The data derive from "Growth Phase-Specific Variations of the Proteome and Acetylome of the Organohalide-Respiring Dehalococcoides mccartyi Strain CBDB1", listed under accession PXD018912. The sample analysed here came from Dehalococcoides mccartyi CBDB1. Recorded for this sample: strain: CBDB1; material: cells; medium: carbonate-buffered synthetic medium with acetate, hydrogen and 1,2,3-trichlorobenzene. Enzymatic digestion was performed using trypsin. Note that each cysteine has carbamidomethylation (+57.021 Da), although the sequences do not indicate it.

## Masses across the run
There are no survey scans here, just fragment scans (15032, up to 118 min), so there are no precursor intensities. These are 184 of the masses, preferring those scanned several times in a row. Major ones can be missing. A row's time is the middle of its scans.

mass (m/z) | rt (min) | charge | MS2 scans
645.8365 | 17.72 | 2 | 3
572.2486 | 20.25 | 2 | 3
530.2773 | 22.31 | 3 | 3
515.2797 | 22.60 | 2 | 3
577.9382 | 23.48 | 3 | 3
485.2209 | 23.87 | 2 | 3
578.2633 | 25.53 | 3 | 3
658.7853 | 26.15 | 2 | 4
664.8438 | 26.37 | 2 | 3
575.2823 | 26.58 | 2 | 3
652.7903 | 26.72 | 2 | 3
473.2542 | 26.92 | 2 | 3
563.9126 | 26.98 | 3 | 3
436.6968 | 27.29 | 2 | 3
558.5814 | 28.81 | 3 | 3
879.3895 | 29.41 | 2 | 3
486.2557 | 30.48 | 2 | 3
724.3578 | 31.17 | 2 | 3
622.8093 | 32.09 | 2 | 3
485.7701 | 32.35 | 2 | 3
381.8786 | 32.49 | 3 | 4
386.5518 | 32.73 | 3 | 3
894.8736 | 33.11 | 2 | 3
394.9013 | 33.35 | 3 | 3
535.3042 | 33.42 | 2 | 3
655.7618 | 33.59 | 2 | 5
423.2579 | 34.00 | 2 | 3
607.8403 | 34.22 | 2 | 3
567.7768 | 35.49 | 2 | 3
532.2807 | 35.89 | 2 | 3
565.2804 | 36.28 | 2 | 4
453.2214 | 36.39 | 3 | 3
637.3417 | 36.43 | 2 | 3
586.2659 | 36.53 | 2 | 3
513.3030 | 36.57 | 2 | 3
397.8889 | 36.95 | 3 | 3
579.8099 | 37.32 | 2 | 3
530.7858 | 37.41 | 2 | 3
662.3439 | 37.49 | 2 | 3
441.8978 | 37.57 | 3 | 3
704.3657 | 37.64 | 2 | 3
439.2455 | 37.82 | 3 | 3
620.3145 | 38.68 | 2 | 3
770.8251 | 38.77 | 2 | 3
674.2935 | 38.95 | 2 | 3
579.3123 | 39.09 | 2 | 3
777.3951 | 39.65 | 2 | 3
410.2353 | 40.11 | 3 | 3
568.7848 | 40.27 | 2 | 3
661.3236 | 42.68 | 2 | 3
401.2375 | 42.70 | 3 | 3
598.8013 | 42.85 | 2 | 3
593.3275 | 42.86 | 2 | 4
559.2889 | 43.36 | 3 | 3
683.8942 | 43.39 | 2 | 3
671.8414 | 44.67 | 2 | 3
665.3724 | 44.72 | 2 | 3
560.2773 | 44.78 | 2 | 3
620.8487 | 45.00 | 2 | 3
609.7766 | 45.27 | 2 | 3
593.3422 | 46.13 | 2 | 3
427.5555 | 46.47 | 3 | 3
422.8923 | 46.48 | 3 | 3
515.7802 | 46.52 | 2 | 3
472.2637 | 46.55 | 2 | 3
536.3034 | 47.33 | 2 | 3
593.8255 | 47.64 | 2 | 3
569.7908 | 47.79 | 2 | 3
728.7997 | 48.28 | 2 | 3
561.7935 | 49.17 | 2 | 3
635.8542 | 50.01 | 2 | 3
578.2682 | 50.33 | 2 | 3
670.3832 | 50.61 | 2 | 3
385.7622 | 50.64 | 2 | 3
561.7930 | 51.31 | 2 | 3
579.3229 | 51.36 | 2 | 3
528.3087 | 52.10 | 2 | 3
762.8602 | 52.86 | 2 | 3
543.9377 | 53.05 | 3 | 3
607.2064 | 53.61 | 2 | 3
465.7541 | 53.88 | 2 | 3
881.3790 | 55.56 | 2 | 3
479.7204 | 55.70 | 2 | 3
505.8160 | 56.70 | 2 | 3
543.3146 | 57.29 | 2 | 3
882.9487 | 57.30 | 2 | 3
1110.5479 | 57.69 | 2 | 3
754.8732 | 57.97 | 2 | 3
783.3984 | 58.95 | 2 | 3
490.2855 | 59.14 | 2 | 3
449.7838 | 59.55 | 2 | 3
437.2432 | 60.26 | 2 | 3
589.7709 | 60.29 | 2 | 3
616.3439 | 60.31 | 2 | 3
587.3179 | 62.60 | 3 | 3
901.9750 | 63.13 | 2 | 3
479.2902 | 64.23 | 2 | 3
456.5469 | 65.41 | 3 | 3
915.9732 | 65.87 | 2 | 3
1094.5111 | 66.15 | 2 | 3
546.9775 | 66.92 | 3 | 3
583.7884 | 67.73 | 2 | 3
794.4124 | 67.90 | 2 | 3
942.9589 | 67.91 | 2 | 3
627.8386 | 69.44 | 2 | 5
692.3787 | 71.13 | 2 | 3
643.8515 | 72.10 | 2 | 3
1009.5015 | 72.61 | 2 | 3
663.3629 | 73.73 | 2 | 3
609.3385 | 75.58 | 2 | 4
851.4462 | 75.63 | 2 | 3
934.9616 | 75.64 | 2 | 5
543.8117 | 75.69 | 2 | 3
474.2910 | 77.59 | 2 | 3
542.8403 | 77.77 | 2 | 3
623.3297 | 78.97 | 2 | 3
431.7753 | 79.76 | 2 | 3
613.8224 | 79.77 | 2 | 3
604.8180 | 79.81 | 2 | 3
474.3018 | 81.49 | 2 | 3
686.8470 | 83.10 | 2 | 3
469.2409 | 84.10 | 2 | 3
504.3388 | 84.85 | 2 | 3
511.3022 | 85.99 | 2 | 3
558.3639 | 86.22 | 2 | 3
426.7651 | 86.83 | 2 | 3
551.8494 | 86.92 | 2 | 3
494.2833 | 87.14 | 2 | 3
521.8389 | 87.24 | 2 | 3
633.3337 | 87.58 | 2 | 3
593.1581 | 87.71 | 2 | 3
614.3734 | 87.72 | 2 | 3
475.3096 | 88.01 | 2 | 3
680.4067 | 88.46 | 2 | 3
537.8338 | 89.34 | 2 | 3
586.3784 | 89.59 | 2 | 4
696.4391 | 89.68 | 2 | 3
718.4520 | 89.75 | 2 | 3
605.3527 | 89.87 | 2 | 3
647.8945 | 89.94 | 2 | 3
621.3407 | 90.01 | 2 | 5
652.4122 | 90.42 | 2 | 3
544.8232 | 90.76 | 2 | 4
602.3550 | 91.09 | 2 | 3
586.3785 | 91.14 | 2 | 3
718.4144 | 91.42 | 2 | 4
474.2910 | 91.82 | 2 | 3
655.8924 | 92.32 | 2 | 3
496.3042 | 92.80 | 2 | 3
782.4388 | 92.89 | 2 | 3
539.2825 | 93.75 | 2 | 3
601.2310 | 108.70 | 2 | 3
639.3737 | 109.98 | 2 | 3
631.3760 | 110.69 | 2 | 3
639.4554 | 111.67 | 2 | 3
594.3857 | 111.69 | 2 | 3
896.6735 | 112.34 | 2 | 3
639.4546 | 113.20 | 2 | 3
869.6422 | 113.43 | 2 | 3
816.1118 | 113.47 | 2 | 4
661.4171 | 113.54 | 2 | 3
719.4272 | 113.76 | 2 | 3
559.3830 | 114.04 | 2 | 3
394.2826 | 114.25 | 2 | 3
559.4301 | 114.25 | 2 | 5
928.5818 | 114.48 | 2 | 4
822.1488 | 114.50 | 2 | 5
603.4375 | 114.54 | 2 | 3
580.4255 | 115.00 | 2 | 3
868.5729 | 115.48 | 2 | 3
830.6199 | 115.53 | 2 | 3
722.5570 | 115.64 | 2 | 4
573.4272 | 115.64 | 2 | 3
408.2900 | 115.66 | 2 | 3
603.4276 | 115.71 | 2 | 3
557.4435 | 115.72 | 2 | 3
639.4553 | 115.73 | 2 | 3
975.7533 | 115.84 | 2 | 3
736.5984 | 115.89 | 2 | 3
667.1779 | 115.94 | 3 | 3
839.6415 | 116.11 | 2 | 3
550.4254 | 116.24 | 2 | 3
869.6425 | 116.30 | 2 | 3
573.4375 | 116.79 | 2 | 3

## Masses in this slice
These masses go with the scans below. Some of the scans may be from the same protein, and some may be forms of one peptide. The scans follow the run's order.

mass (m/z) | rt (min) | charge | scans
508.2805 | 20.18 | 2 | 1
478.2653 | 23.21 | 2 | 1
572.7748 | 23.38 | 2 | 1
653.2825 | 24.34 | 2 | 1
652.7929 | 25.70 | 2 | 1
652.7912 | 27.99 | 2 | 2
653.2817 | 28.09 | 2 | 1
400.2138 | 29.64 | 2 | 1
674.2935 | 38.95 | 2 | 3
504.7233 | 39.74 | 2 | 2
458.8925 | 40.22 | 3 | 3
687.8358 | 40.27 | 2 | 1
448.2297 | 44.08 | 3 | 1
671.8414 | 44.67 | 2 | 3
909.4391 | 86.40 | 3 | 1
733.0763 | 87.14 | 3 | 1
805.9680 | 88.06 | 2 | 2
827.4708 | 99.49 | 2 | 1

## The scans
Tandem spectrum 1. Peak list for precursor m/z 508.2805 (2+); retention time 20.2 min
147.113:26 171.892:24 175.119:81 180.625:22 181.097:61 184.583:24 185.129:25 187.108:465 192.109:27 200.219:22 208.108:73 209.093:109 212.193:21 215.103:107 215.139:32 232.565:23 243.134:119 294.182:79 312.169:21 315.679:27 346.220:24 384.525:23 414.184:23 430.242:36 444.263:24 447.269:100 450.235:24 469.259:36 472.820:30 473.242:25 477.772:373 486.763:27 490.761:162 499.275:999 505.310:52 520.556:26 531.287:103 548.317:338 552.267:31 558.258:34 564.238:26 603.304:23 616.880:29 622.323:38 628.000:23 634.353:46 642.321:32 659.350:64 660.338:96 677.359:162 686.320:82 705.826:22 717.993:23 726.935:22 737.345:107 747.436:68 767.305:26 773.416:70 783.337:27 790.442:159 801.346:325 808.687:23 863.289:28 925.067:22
Peak annotations: y(1) (175.119); y(2) (346.220); y(3) (447.269); y(4) (548.317); y(5) (677.359); y(6) (790.442); y(3)-NH3 (430.242); y(4)-NH3 (531.287); y(5)-H2O (659.350); y(5)-NH3 (660.338); y(6)-NH3 (773.416); b(2)-H2O (208.108); b(2)-NH3 (209.093); b(4)-H2O (450.235); b(5)-NH3 (552.267); p-H2O++ (499.275); LE-CO internal (215.139); LE internal (243.134)
Putative peptide: QPLETTK[+43.0058]R (probable, 90%)
Protein: Reductive dehalogenase (rdhA, A0A916KLH3)

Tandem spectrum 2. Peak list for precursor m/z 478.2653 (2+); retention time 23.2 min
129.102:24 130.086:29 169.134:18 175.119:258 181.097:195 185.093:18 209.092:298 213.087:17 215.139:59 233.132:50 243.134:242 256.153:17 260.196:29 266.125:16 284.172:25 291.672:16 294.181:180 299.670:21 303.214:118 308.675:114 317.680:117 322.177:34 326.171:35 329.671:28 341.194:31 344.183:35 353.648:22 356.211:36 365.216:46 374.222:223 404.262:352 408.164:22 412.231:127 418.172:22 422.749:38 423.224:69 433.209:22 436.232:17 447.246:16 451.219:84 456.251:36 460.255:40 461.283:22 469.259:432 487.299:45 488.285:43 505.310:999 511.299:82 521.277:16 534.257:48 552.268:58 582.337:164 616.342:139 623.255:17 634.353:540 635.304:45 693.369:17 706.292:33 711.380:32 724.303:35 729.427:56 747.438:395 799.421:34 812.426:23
Peak annotations: y(1) (175.119); y(2) (303.214); y(3) (404.262); y(4) (505.310); y(5) (634.353); y(5)++ (317.680); y(6) (747.438); y(6)++ (374.222); y(7)++ (422.749); b(2) (209.092); b(3) (322.177); b(4) (451.219); b(5) (552.268); y(4)-H2O (487.299); y(4)-NH3 (488.285); y(5)-H2O (616.342); y(5)-H2O++ (308.675); y(6)-H2O (729.427); y(6)-H2O++ (365.216); b(4)-H2O (433.209); b(5)-H2O (534.257); b(6)-H2O (635.304); a(2) (181.097); a(3) (294.181); a(4) (423.224); p-H2O++ (469.259); LE-CO internal (215.139); LE internal (243.134); LET-H2O internal (326.171); LET internal (344.183)
Putative peptide: [-17.0265]-QPLETTKR (confident, 99%)
Protein: Reductive dehalogenase (rdhA, A0A916KLH3)
Probable second peptide in the scan: M[+15.9949]IM[+15.9949]TNTEAVAGHK/3 at m/z 478.90, with y(2) (284.172); y(3) (341.194); b(3) (408.164); y(4) (412.231); y(5) (511.299); y(6) (582.337); b(5) (623.255); y(7) (711.380); b(6) (724.303); y(8) (812.426)

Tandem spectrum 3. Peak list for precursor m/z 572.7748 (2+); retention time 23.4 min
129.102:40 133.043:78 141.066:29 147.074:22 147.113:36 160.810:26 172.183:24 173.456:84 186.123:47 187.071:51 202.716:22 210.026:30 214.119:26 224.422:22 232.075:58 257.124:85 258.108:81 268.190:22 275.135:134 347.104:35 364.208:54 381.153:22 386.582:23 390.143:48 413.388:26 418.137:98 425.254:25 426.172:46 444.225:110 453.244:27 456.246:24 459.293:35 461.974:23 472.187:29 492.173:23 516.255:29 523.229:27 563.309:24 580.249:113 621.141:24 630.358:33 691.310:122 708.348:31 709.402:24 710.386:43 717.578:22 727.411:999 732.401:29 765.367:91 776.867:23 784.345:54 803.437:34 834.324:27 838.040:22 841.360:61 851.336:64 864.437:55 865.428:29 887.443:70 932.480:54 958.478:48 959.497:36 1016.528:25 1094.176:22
Peak annotations: y(1) (147.113); y(4) (459.293); y(6) (630.358); y(7) (727.411); y(7)++ (364.208); y(8) (887.443); y(8)++ (444.225); y(9) (958.478); b(2) (187.071); b(3) (258.108); b(4) (418.137); y(1)-H2O (129.102); y(7)-NH3 (710.386); a(4) (390.143); AC internal (232.075); DAC internal (347.104); PGNAL internal (453.244); immonium C(cam) (133.043)
Putative peptide: ADACPGNALQK (confident, 99%)
Protein: Reductive dehalogenase (rdhA, A0A916KLH3)

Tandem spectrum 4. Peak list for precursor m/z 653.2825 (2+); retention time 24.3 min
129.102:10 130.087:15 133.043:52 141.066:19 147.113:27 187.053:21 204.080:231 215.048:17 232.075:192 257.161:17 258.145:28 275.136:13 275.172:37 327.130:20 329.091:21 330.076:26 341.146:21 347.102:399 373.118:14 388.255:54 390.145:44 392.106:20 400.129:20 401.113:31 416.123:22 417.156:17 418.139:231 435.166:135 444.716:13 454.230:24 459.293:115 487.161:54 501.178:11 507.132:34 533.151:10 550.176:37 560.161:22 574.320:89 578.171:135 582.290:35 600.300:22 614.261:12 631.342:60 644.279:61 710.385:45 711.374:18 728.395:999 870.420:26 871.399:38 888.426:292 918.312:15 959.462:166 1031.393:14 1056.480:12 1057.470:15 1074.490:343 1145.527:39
Relative to scan 3, the neutral mass is about 161.02 Da heavier. The peaks in common include that scan's y(1) and y(4). Moved by the same mass, divided by the ion's charge: scan 3's y(7) to 888.426 (y(8) here), y(7)++ to 444.716 (y(8)++ here).
Peak annotations: y(1) (147.113); y(2) (275.172); y(3) (388.255); y(4) (459.293); y(5) (574.320); y(6) (631.342); y(7) (728.395); y(8) (888.426); y(8)++ (444.716); y(9) (959.462); y(10) (1074.490); y(11) (1145.527); b(2) (232.075); b(3) (347.102); b(4) (418.139); b(5) (578.171); b(9) (918.312); b(10) (1031.393); y(1)-H2O (129.102); y(1)-NH3 (130.087); y(2)-H2O (257.161); y(2)-NH3 (258.145); y(7)-NH3 (711.374); y(8)-NH3 (871.399); y(10)-H2O (1056.480); y(10)-NH3 (1057.470); b(3)-H2O (329.091); b(4)-H2O (400.129); b(5)-H2O (560.161); a(1) (133.043); a(2) (204.080); a(4) (390.145); a(5) (550.176); p-H2O++ (644.279); PGN[+0.9840]A internal (341.146); PGN[+0.9840]AL internal (454.230); PGN[+0.9840]ALQ internal (582.290)
Putative peptide: CADACPGN[+0.9840]ALQK (confident, 99%)
Protein: Reductive dehalogenase (rdhA, A0A916KLH3)

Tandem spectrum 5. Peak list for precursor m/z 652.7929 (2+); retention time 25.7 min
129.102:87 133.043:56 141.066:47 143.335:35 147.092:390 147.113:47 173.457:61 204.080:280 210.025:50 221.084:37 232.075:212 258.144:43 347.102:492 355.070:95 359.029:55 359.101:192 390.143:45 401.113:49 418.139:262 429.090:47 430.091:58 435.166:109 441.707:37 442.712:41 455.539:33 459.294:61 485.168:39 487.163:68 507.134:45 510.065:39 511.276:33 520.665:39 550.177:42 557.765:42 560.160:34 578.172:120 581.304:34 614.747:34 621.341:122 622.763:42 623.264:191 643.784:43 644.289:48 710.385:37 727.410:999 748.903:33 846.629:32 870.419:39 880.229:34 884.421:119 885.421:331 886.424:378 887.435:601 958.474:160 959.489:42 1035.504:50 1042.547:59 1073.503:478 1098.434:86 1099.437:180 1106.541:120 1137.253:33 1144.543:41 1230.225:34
Relative to scan 4, the neutral mass is about 0.98 Da lighter. Recurring here: that scan's b(2), b(3), b(4), b(5), y(1) and y(4). Moved by the same mass: that scan's y(7) to 727.410, y(8) to 887.435, y(9) to 958.474, y(10) to 1073.503, y(11) to 1144.543.
Peak annotations: y(1) (147.113); y(4) (459.294); y(7) (727.410); y(8) (887.435); y(9) (958.474); y(10) (1073.503); y(11) (1144.543); b(2) (232.075); b(3) (347.102); b(4) (418.139); b(5) (578.172); y(1)-H2O (129.102); y(2)-NH3 (258.144); y(7)-NH3 (710.385); y(8)-NH3 (870.419); b(5)-H2O (560.160); a(1) (133.043); a(2) (204.080); a(4) (390.143); a(5) (550.177); p-H2O++ (643.784); PGNALQ internal (581.304); p-H2O++ isotope (644.289)
Putative peptide: CADACPGNALQK (confident, 99%)
Protein: Reductive dehalogenase (rdhA, A0A916KLH3)

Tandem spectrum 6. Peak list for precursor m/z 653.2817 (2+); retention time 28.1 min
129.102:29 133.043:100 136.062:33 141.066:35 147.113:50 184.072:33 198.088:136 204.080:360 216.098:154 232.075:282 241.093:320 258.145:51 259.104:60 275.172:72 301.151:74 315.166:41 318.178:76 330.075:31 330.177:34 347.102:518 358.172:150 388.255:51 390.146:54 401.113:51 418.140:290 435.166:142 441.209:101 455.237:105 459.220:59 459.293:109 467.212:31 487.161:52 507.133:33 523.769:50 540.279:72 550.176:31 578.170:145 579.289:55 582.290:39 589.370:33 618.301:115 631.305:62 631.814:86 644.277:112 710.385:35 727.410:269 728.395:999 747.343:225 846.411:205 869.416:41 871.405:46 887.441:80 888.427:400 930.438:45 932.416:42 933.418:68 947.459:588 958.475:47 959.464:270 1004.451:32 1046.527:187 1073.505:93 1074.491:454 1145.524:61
The same precursor as scan 4, but 4 min later. Shared peaks include that scan's y(2), y(3), y(4), y(7), y(8), y(9), y(10) and y(11).
Peak annotations: y(1) (147.113); y(2) (275.172); y(3) (388.255); y(4) (459.293); y(7) (728.395); y(8) (888.427); y(9) (959.464); y(10) (1074.491); y(11) (1145.524); b(2) (232.075); b(3) (347.102); b(4) (418.140); b(5) (578.170); y(1)-H2O (129.102); y(2)-NH3 (258.145); y(8)-NH3 (871.405); a(1) (133.043); a(2) (204.080); a(4) (390.146); a(5) (550.176); p-H2O++ (644.277); PGN[+0.9840]ALQ internal (582.290)
Putative peptide: CADACPGN[+0.9840]ALQK (probable, 95%)
Protein: Reductive dehalogenase (rdhA, A0A916KLH3)

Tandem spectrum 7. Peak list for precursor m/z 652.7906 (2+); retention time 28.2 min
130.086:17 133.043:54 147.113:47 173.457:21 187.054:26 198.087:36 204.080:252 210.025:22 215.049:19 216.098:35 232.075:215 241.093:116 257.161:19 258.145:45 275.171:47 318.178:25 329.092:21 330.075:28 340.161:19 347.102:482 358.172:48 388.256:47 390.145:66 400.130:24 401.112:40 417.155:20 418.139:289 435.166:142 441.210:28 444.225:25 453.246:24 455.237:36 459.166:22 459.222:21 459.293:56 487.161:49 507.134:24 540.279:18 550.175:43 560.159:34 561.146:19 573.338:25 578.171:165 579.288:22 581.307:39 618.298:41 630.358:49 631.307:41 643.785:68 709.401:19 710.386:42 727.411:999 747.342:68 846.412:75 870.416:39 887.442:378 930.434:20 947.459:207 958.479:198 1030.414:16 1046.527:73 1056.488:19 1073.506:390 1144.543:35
The same precursor as scan 5, but 3 min later. Recurring here: scan 5's b(5), y(1), y(4), y(7), y(8), y(9), y(10) and y(11).
Peak annotations: y(1) (147.113); y(2) (275.171); y(3) (388.256); y(4) (459.293); y(5) (573.338); y(6) (630.358); y(7) (727.411); y(8) (887.442); y(8)++ (444.225); y(9) (958.479); y(10) (1073.506); y(11) (1144.543); b(2) (232.075); b(3) (347.102); b(4) (418.139); b(5) (578.171); b(10) (1030.414); y(1)-NH3 (130.086); y(2)-H2O (257.161); y(2)-NH3 (258.145); y(7)-NH3 (710.386); y(8)-NH3 (870.416); y(10)-NH3 (1056.488); b(3)-H2O (329.092); b(4)-H2O (400.130); b(5)-H2O (560.159); a(1) (133.043); a(2) (204.080); a(4) (390.145); a(5) (550.175); p-H2O++ (643.785); PGNA internal (340.161); PGNAL internal (453.246); PGNALQ internal (581.307)
Putative peptide: CADACPGNALQK (confident, 99%)
Protein: Reductive dehalogenase (rdhA, A0A916KLH3)

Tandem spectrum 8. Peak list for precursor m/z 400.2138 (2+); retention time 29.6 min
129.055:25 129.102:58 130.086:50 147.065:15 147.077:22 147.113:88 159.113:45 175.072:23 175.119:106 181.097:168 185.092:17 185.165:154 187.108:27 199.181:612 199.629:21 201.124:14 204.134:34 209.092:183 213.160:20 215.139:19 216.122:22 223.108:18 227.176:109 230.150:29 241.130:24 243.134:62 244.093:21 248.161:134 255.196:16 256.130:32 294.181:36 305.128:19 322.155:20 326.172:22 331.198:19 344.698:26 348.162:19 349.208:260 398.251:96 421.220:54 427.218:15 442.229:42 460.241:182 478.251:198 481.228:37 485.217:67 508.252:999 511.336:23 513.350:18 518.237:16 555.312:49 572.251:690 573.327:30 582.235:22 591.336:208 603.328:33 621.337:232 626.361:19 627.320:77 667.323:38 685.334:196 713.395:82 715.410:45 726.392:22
Against scan 2, the neutral mass is about 156.10 Da lighter. The peaks in common include that scan's b(2). Shifted by that mass: scan 2's y(2) to 147.113 (y(1) here), y(3) to 248.161 (y(2) here), y(4) to 349.208 (y(3) here), y(5) to 478.251 (y(4) here), y(6) to 591.336 (y(5) here).
Peak annotations: y(1) (147.113); y(2) (248.161); y(3) (349.208); y(4) (478.251); y(5) (591.336); y(6)++ (344.698); b(2) (209.092); y(1)-H2O (129.102); y(1)-NH3 (130.086); y(2)-H2O (230.150); y(3)-H2O (331.198); y(4)-H2O (460.241); y(5)-H2O (573.327); a(2) (181.097); a(3) (294.181)
Putative peptide: [-17.0265]-QPLETTK (confident, 99%)
Protein: Reductive dehalogenase (rdhA, A0A916KLH3)

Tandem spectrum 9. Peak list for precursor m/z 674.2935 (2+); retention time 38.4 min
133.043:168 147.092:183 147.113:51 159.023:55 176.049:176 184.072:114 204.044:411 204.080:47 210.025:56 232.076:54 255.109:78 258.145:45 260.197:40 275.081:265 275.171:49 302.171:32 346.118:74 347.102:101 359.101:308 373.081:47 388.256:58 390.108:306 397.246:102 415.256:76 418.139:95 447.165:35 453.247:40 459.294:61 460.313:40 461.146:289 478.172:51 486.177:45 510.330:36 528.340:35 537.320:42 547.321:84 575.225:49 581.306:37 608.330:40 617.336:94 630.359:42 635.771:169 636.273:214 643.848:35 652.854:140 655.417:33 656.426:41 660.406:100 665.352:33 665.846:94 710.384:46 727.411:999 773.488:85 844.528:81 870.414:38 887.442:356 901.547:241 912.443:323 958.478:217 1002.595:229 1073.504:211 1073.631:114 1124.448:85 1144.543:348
Compared with scan 5, this peptide measures about 43.00 Da heavier. Shared peaks include scan 5's y(1), y(4), y(7), y(8), y(9), y(10) and y(11). Shifted by that mass: that scan's b(2) to 275.081, b(3) to 390.108, b(4) to 461.146.
Peak annotations: y(1) (147.113); y(2) (275.171); y(3) (388.256); y(4) (459.294); y(6) (630.359); y(7) (727.411); y(8) (887.442); y(9) (958.478); y(10) (1073.504); y(11) (1144.543); b(1) (204.044); b(2) (275.081); b(3) (390.108); b(4) (461.146); y(2)-NH3 (258.145); y(7)-NH3 (710.384); y(8)-NH3 (870.414); a(1) (176.049); AC-CO internal (204.080); AC internal (232.076); DAC internal (347.102); ADAC internal (418.139); PGNAL internal (453.247); PGNALQ internal (581.306); immonium C(cam) (133.043)
Putative peptide: [+43.0058]-CADACPGNALQK (probable, 90%)
Protein: Reductive dehalogenase (rdhA, A0A916KLH3)

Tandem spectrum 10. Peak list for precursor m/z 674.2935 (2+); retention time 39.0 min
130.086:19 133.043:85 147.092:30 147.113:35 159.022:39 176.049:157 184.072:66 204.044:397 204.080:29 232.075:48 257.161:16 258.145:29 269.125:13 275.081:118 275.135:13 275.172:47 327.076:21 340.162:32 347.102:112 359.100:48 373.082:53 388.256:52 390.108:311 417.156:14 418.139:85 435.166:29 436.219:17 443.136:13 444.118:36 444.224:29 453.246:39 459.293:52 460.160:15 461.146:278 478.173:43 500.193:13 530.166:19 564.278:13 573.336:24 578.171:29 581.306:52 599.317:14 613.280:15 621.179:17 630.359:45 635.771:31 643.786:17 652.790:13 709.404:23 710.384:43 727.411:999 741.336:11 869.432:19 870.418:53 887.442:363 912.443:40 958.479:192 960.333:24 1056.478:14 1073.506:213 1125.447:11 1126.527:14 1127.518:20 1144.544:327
The same precursor as scan 9. Recurring here: scan 9's y(3), y(4), y(6), y(7), y(8), y(9), y(10) and y(11).
Peak annotations: y(1) (147.113); y(2) (275.172); y(3) (388.256); y(4) (459.293); y(5) (573.336); y(6) (630.359); y(7) (727.411); y(8) (887.442); y(8)++ (444.224); y(9) (958.479); y(10) (1073.506); y(11) (1144.544); b(1) (204.044); b(2) (275.081); b(3) (390.108); b(4) (461.146); b(5) (621.179); b(9) (960.333); y(1)-NH3 (130.086); y(2)-H2O (257.161); y(2)-NH3 (258.145); y(7)-NH3 (710.384); y(8)-NH3 (870.418); y(10)-NH3 (1056.478); y(11)-H2O (1126.527); y(11)-NH3 (1127.518); b(4)-H2O (443.136); a(1) (176.049); AC-CO internal (204.080); AC internal (232.075); PGN internal (269.125); PGNA internal (340.162); DAC internal (347.102); ADAC internal (418.139); PGNAL internal (453.246); PGNALQ internal (581.306); immonium C(cam) (133.043)
Putative peptide: [+43.0058]-CADACPGNALQK (probable, 90%)
Protein: Reductive dehalogenase (rdhA, A0A916KLH3)

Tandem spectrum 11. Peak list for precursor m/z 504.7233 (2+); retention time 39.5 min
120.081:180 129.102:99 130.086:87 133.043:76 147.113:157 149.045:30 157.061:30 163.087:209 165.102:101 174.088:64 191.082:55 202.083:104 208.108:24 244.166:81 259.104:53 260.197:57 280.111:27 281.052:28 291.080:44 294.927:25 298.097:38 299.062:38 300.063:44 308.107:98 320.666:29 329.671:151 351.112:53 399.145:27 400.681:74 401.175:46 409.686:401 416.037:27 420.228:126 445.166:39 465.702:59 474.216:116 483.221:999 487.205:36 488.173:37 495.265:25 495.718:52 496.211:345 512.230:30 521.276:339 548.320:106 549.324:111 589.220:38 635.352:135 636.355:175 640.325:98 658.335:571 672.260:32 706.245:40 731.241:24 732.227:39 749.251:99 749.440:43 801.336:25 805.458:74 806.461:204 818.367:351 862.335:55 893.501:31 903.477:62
Peak annotations: y(1) (147.113); y(2) (260.197); y(3) (420.228); y(4) (521.276); y(5) (658.335); y(5)++ (329.671); y(6) (818.367); y(6)++ (409.686); b(1) (191.082); b(2) (351.112); b(3) (488.173); b(4) (589.220); b(5) (749.251); b(6) (862.335); y(1)-H2O (129.102); y(1)-NH3 (130.086); y(5)-H2O (640.325); y(5)-H2O++ (320.666); y(6)-NH3 (801.336); y(6)-H2O++ (400.681); y(6)-NH3++ (401.175); b(5)-H2O (731.241); a(1) (163.087); p-H2O++ (495.718); p-NH3++ (496.211); CH internal (298.097); CHT internal (399.145); HTCL internal (512.230); immonium F (120.081); immonium C(cam) (133.043)
Putative peptide: [+43.0058]-FCHTCLK (probable, 85%) / another sequence or form (unlikely, 15%)
Protein: Reductive dehalogenase (rdhA, A0A916KLH3)

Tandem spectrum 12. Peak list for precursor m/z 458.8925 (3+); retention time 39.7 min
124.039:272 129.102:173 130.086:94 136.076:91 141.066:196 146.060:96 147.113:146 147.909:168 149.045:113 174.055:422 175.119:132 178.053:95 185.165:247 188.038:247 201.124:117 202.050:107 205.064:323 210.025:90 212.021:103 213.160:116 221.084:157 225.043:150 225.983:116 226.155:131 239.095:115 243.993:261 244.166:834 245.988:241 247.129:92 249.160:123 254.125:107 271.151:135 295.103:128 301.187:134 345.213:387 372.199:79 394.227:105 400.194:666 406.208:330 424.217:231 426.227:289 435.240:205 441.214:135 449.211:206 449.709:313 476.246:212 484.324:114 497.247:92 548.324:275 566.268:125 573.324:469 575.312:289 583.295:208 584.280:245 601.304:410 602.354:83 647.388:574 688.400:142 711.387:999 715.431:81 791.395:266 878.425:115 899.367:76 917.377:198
Peak annotations: y(1) (147.113); y(2) (244.166); y(3) (345.213); y(5) (573.324); y(6) (791.395); y(7) (878.425); b(2) (271.151); b(3) (400.194); b(4) (497.247); b(5) (584.280); b(7) (917.377); y(1)-H2O (129.102); y(1)-NH3 (130.086); y(2)-H2O (226.155); b(2)-NH3 (254.125); b(5)-H2O (566.268); b(7)-H2O (899.367); a(3) (372.199)
Putative peptide: NREPSW[+31.9898]DITPK (probable, 90%)
Protein: Reductive dehalogenase (rdhA, A0A916KLH3)

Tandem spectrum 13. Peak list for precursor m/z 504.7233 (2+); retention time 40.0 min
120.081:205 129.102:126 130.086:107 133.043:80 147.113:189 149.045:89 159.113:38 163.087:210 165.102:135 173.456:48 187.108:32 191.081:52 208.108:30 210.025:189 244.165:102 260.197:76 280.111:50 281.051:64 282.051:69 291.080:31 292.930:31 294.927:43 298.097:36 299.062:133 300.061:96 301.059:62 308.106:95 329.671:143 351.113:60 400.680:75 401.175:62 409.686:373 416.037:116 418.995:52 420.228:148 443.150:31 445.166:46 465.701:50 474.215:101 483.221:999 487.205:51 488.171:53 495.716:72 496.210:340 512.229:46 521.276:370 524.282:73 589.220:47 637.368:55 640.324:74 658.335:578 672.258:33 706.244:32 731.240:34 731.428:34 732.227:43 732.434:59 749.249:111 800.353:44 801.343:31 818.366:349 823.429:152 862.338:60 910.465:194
Same precursor as scan 11. Shared peaks include scan 11's y(1), y(2), y(3), y(4), y(5), y(5)++, y(6) and y(6)++.
Peak annotations: y(1) (147.113); y(2) (260.197); y(3) (420.228); y(4) (521.276); y(5) (658.335); y(5)++ (329.671); y(6) (818.366); y(6)++ (409.686); b(1) (191.081); b(2) (351.113); b(3) (488.171); b(4) (589.220); b(5) (749.249); b(6) (862.338); y(1)-H2O (129.102); y(1)-NH3 (130.086); y(5)-H2O (640.324); y(6)-H2O (800.353); y(6)-NH3 (801.343); y(6)-H2O++ (400.680); y(6)-NH3++ (401.175); b(5)-H2O (731.240); a(1) (163.087); p-H2O++ (495.716); p-NH3++ (496.210); CH internal (298.097); HTCL internal (512.229); immonium F (120.081); immonium C(cam) (133.043)
Putative peptide: [+43.0058]-FCHTCLK (probable, 90%)
Protein: Reductive dehalogenase (rdhA, A0A916KLH3)

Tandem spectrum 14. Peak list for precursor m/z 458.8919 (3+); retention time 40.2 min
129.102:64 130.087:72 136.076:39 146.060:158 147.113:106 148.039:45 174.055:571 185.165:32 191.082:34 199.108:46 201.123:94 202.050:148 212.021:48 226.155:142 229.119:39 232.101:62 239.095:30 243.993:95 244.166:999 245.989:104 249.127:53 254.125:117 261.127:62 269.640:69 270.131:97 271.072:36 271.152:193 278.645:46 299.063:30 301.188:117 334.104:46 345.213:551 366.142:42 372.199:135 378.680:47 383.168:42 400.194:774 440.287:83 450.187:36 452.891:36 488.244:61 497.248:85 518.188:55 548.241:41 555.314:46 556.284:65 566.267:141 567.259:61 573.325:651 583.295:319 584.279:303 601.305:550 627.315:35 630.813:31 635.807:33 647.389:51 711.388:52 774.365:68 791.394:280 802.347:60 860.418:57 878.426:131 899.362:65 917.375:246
The same precursor as scan 12. Shared peaks include scan 12's b(5), b(7), y(1), y(2), y(3), y(5), y(6) and y(7).
Peak annotations: y(1) (147.113); y(2) (244.166); y(3) (345.213); y(5) (573.325); y(6) (791.394); y(7) (878.426); y(8)++ (488.244); y(10)++ (630.813); b(2) (271.152); b(3) (400.194); b(4) (497.248); b(4)++ (249.127); b(5) (584.279); b(6) (802.347); b(7) (917.375); y(1)-H2O (129.102); y(1)-NH3 (130.087); y(2)-H2O (226.155); y(4)-H2O (440.287); y(5)-H2O (555.314); y(6)-NH3 (774.365); y(7)-H2O (860.418); b(2)-NH3 (254.125); b(3)-NH3 (383.168); b(5)-NH3 (567.259); b(7)-H2O (899.362); b(7)-H2O++ (450.187); a(3) (372.199); a(5) (556.284); p-H2O+++ (452.891); TP internal (199.108); DI-CO internal (201.123); DI internal (229.119); W[+31.9898]D internal (334.104); PSW[+31.9898]D internal (518.188)
Putative peptide: NREPSW[+31.9898]DITPK (probable, 90%)
Protein: Reductive dehalogenase (rdhA, A0A916KLH3)

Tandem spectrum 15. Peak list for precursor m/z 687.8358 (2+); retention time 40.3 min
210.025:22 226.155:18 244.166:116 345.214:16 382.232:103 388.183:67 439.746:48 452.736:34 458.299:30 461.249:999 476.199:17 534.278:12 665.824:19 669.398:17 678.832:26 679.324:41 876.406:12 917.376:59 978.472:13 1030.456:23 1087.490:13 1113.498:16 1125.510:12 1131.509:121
Peak annotations: y(2) (244.166); y(3) (345.214); y(4) (458.299); b(7) (917.376); b(8) (1030.456); b(9) (1131.509); y(2)-H2O (226.155); y(9)-NH3 (1087.490); b(9)-H2O (1113.498); p-H2O++ (678.832); p-NH3++ (679.324)
Putative peptide: NREPSW[+31.9898]DITPK (unlikely, 35%) / another sequence or form (likely, 65%)
Protein: Reductive dehalogenase (rdhA, A0A916KLH3), if the peptide is right

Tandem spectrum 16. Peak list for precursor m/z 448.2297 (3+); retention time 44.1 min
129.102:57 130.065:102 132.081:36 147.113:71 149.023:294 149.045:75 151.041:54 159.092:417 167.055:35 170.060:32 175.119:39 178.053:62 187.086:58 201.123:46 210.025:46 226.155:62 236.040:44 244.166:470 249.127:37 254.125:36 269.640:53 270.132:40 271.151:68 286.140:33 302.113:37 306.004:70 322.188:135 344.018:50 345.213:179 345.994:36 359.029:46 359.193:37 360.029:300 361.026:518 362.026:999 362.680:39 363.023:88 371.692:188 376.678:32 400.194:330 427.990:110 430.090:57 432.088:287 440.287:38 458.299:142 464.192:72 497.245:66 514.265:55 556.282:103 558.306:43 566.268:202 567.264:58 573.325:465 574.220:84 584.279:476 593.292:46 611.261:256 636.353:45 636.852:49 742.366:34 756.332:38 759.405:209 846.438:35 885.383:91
Compared with scan 14, the neutral mass is about 31.99 Da lighter. The peaks in common include that scan's b(3), b(4), b(4)++, b(5), y(1), y(2), y(3) and y(5). Moved by the same mass: that scan's b(7) to 885.383, y(6) to 759.405, y(7) to 846.438.
Peak annotations: y(1) (147.113); y(2) (244.166); y(3) (345.213); y(4) (458.299); y(5) (573.325); y(6) (759.405); y(7) (846.438); b(2) (271.151); b(3) (400.194); b(4) (497.245); b(4)++ (249.127); b(5) (584.279); b(7) (885.383); y(1)-H2O (129.102); y(2)-H2O (226.155); y(4)-H2O (440.287); y(6)-NH3++ (371.692); b(2)-NH3 (254.125); b(5)-H2O (566.268); b(6)-H2O++ (376.678); a(5) (556.282); WD internal (302.113); immonium W (159.092)
Putative peptide: NREPSWDITPK (confident, 99%)
Protein: Reductive dehalogenase (rdhA, A0A916KLH3)

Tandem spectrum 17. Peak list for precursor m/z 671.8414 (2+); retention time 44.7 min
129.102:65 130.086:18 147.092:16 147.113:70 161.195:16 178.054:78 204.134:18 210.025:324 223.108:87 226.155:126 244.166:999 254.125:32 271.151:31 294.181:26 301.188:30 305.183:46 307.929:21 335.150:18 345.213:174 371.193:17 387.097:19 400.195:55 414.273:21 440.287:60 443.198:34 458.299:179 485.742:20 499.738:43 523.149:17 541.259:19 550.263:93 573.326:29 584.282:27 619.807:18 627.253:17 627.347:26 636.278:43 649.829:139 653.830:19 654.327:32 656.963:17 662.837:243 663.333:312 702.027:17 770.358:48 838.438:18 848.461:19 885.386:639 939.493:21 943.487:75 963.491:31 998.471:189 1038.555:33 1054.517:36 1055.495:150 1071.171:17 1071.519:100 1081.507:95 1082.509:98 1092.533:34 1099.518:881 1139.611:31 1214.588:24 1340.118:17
The same neutral mass as scan 16, in a different charge state. Shared peaks include that scan's b(3), b(5), b(7), y(1), y(2), y(3), y(4) and y(5).
Peak annotations: y(1) (147.113); y(2) (244.166); y(3) (345.213); y(4) (458.299); y(5) (573.326); y(8) (943.487); b(2) (271.151); b(3) (400.195); b(5) (584.282); b(6) (770.358); b(7) (885.386); b(7)++ (443.198); b(8) (998.471); b(8)++ (499.738); b(9) (1099.518); b(9)++ (550.263); y(1)-H2O (129.102); y(1)-NH3 (130.086); y(2)-H2O (226.155); y(4)-H2O (440.287); y(9)-H2O (1054.517); b(2)-NH3 (254.125); b(9)-H2O (1081.507); b(9)-H2O++ (541.259); a(9) (1071.519); p-H2O++ (662.837); p-NH3++ (663.333); b(9)-H2O isotope (1082.509)
Putative peptide: NREPSWDITPK (confident, 99%)
Protein: Reductive dehalogenase (rdhA, A0A916KLH3)

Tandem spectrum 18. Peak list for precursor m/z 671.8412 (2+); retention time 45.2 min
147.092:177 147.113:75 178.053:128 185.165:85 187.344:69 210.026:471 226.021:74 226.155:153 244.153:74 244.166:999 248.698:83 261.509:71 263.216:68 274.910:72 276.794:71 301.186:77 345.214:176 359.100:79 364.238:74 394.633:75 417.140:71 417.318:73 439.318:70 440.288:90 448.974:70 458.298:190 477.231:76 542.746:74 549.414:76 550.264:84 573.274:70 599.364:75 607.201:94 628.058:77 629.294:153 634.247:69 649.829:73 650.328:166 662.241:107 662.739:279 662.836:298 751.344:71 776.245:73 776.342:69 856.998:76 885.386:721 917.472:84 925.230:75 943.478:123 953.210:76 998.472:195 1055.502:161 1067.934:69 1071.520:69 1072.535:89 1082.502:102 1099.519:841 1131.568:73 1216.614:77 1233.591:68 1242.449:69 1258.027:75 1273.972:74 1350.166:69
The same precursor as scan 17. The peaks in common include scan 17's b(7), b(8), b(9), b(9)++, y(1), y(2), y(3) and y(4).
Peak annotations: y(1) (147.113); y(2) (244.166); y(3) (345.214); y(4) (458.298); y(9) (1072.535); b(7) (885.386); b(8) (998.472); b(9) (1099.519); b(9)++ (550.264); y(2)-H2O (226.155); y(4)-H2O (440.288); y(9)-NH3 (1055.502); b(9)-NH3 (1082.502); a(9) (1071.520); p-H2O++ (662.836)
Putative peptide: NREPSWDITPK (confident, 99%)
Protein: Reductive dehalogenase (rdhA, A0A916KLH3)

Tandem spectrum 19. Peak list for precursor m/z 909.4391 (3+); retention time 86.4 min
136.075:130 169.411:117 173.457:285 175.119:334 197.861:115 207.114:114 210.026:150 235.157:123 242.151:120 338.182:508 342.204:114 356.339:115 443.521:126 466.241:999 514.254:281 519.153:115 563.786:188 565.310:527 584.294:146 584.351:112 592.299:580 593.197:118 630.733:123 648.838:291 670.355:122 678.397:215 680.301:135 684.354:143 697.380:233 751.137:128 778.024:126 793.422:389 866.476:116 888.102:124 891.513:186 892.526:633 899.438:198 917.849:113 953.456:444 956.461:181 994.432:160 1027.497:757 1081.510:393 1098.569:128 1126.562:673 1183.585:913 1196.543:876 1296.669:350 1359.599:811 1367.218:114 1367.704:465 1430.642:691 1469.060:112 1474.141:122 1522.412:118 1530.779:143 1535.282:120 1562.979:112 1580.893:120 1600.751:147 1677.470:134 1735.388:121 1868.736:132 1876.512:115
Peak annotations: y(1) (175.119); y(2) (338.182); y(3) (466.241); y(4) (565.310); y(5) (678.397); y(6) (793.422); y(7) (953.456); y(8) (1081.510); y(9) (1196.543); y(10) (1359.599); y(10)++ (680.301); y(11) (1430.642); y(13) (1600.751); b(5) (584.294); b(6) (697.380); b(8) (899.438); b(9) (956.461); b(10) (1027.497); b(10)++ (514.254); b(11) (1126.562); b(11)++ (563.786); b(12) (1183.585); b(12)++ (592.299); b(13) (1296.669); b(13)++ (648.838); b(14) (1367.704); b(14)++ (684.354); b(15) (1530.779); a(11) (1098.569); GIA internal (242.151); DQCD internal (519.153); immonium Y (136.075)
Putative peptide: RGPSWISDGAVGIAYDQCDIVQYR (confident, 99%)
Protein: Reductive dehalogenase (rdhA, A0A916KLH3)

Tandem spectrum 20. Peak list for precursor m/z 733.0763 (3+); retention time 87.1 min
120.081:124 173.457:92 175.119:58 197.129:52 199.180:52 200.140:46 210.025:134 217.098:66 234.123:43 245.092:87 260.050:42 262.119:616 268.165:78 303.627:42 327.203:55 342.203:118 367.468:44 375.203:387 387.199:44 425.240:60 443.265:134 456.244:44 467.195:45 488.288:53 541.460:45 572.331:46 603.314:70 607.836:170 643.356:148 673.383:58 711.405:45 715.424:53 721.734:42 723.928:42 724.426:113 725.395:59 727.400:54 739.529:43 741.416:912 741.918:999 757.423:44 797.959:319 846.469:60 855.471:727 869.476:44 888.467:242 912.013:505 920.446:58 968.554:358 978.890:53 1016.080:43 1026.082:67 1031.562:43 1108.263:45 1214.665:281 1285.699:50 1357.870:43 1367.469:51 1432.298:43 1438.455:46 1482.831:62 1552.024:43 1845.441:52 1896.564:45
Peak annotations: y(1) (175.119); y(8) (888.467); y(11) (1214.665); y(11)++ (607.836); y(12) (1285.699); y(12)++ (643.356); y(14)++ (741.416); y(15)++ (797.959); y(16)++ (855.471); y(17)++ (912.013); y(18)++ (968.554); b(2) (262.119); b(3) (375.203); b(4) (488.288); b(5) (603.314); y(16)-H2O++ (846.469); b(2)-NH3 (245.092); a(2) (234.123); p-NH3+++ (727.400); PV internal (197.129); PVA internal (268.165); PTK internal (327.203); LID internal (342.203); DLPV internal (425.240); NLID internal (456.244); immonium F (120.081); y(14)++ isotope (741.918)
Putative peptide: FNLIDLPVAPTKPVNFGAQR (probable, 90%)
Protein: Reductive dehalogenase (rdhA, A0A916KLH3)

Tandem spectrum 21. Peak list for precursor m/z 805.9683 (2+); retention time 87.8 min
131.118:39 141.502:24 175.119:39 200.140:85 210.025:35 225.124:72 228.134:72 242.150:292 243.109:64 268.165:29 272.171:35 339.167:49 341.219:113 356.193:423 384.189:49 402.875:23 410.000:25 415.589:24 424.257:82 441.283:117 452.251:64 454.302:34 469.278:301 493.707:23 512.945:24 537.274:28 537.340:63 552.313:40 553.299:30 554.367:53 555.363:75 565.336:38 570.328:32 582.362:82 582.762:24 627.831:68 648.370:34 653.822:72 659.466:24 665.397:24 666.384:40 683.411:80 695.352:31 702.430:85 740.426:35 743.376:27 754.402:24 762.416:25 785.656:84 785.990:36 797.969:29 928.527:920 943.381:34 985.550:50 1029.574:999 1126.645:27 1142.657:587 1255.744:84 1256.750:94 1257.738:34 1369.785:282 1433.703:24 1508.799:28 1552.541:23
Peak annotations: y(1) (175.119); y(5) (555.363); y(6) (702.430); y(8) (928.527); y(9) (1029.574); y(10) (1142.657); y(11) (1255.744); y(12) (1369.785); b(2) (242.150); b(3) (356.193); b(4) (469.278); b(5) (582.362); b(6) (683.411); y(13)-H2O++ (740.426); b(2)-NH3 (225.124); b(3)-NH3 (339.167); b(4)-NH3 (452.251); b(5)-NH3 (565.336); b(6)-H2O (665.397); b(6)-NH3 (666.384); a(4) (441.283); a(5) (554.367); NL-CO internal (200.140); NL internal (228.134); QN internal (243.109); GPL internal (268.165); NLI internal (341.219); y(11) isotope (1256.750)
Putative peptide: LQNLITPEFGPLIR (confident, 99%)
Protein: Reductive dehalogenase (rdhA, A0A916KLH3)

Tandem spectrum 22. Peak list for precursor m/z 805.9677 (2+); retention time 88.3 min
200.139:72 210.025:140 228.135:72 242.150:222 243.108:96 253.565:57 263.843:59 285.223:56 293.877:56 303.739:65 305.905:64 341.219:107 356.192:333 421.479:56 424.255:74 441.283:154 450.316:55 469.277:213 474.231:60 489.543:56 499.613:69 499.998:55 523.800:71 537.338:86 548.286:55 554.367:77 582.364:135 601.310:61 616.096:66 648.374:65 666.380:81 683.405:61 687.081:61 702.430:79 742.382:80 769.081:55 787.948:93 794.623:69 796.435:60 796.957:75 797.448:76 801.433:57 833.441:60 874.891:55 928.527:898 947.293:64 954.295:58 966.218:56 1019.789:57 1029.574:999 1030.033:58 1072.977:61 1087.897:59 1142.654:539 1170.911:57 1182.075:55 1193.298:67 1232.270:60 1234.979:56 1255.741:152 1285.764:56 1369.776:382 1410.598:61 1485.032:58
The same precursor as scan 21. The peaks in common include that scan's b(5), b(6), y(6), y(8), y(9), y(10), y(11) and y(12).
Peak annotations: y(6) (702.430); y(8) (928.527); y(9) (1029.574); y(10) (1142.654); y(11) (1255.741); y(12) (1369.776); b(2) (242.150); b(3) (356.192); b(4) (469.277); b(5) (582.364); b(6) (683.405); b(6)-NH3 (666.380); a(4) (441.283); a(5) (554.367); p-H2O++ (796.957); p-NH3++ (797.448); NL-CO internal (200.139); NL internal (228.135); QN internal (243.108); NLI internal (341.219)
Putative peptide: LQNLITPEFGPLIR (probable, 90%)
Protein: Reductive dehalogenase (rdhA, A0A916KLH3)

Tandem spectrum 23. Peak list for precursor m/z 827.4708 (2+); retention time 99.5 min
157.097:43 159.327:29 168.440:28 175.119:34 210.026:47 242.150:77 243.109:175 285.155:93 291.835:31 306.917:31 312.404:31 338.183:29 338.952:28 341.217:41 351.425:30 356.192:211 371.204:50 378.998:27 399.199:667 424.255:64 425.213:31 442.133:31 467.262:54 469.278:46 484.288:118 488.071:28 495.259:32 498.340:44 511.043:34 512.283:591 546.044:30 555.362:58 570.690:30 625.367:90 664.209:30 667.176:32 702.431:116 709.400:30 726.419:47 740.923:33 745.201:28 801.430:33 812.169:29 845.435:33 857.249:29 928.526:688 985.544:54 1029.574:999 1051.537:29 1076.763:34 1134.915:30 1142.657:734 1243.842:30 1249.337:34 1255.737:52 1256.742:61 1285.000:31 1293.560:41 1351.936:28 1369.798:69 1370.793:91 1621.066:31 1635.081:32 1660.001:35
Against scan 21, the neutral mass is about 43.01 Da heavier. The peaks in common include that scan's y(1), y(5), y(6), y(8), y(9), y(10) and y(11). Moved by the same mass: scan 21's b(2) to 285.155, b(3) to 399.199, b(4) to 512.283, b(5) to 625.367, b(6) to 726.419.
Peak annotations: y(1) (175.119); y(4) (498.340); y(5) (555.362); y(6) (702.431); y(8) (928.526); y(9) (1029.574); y(10) (1142.657); y(11) (1255.737); b(1) (157.097); b(2) (285.155); b(3) (399.199); b(4) (512.283); b(5) (625.367); b(6) (726.419); b(4)-NH3 (495.259); a(3) (371.204); a(4) (484.288); QN internal (243.109); NLI internal (341.217); QNL internal (356.192); QNLI internal (469.278); y(11) isotope (1256.742)
Putative peptide: [+43.0058]-LQNLITPEFGPLIR (probable, 90%)
Protein: Reductive dehalogenase (rdhA, A0A916KLH3)

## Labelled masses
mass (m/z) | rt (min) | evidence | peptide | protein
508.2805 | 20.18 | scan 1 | QPLETTK[+43.0058]R | rdhA
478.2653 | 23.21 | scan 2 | [-17.0265]-QPLETTKR | rdhA
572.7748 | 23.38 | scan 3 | ADACPGNALQK | rdhA
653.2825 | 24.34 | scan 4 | CADACPGN[+0.9840]ALQK | rdhA
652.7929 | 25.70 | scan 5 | CADACPGNALQK | rdhA
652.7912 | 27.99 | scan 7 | CADACPGNALQK | rdhA
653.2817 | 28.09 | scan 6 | CADACPGN[+0.9840]ALQK | rdhA
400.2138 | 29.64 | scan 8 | [-17.0265]-QPLETTK | rdhA
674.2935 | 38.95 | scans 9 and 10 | [+43.0058]-CADACPGNALQK | rdhA
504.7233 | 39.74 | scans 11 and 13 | [+43.0058]-FCHTCLK | rdhA
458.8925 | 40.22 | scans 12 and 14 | NREPSW[+31.9898]DITPK | rdhA
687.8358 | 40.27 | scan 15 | NREPSW[+31.9898]DITPK (only a guess) | rdhA, if the peptide is right
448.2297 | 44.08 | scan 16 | NREPSWDITPK | rdhA
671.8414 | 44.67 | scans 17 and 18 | NREPSWDITPK | rdhA
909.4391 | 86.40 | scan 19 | RGPSWISDGAVGIAYDQCDIVQYR | rdhA
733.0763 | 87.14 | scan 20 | FNLIDLPVAPTKPVNFGAQR | rdhA
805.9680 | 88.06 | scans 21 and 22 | LQNLITPEFGPLIR | rdhA
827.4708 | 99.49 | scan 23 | [+43.0058]-LQNLITPEFGPLIR | rdhA

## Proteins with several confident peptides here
- Scans 1, 2, 3, 4, 5, 6, 7, 8, 9, 10, 11, 12, 13, 14, 16, 17, 18, 19, 20, 21, 22 and 23: 9 peptides of Reductive dehalogenase (rdhA, A0A916KLH3). These scans cover residues 254-284, 322-335 and 339-388 of its 496 residues. Scan 15 may belong here too.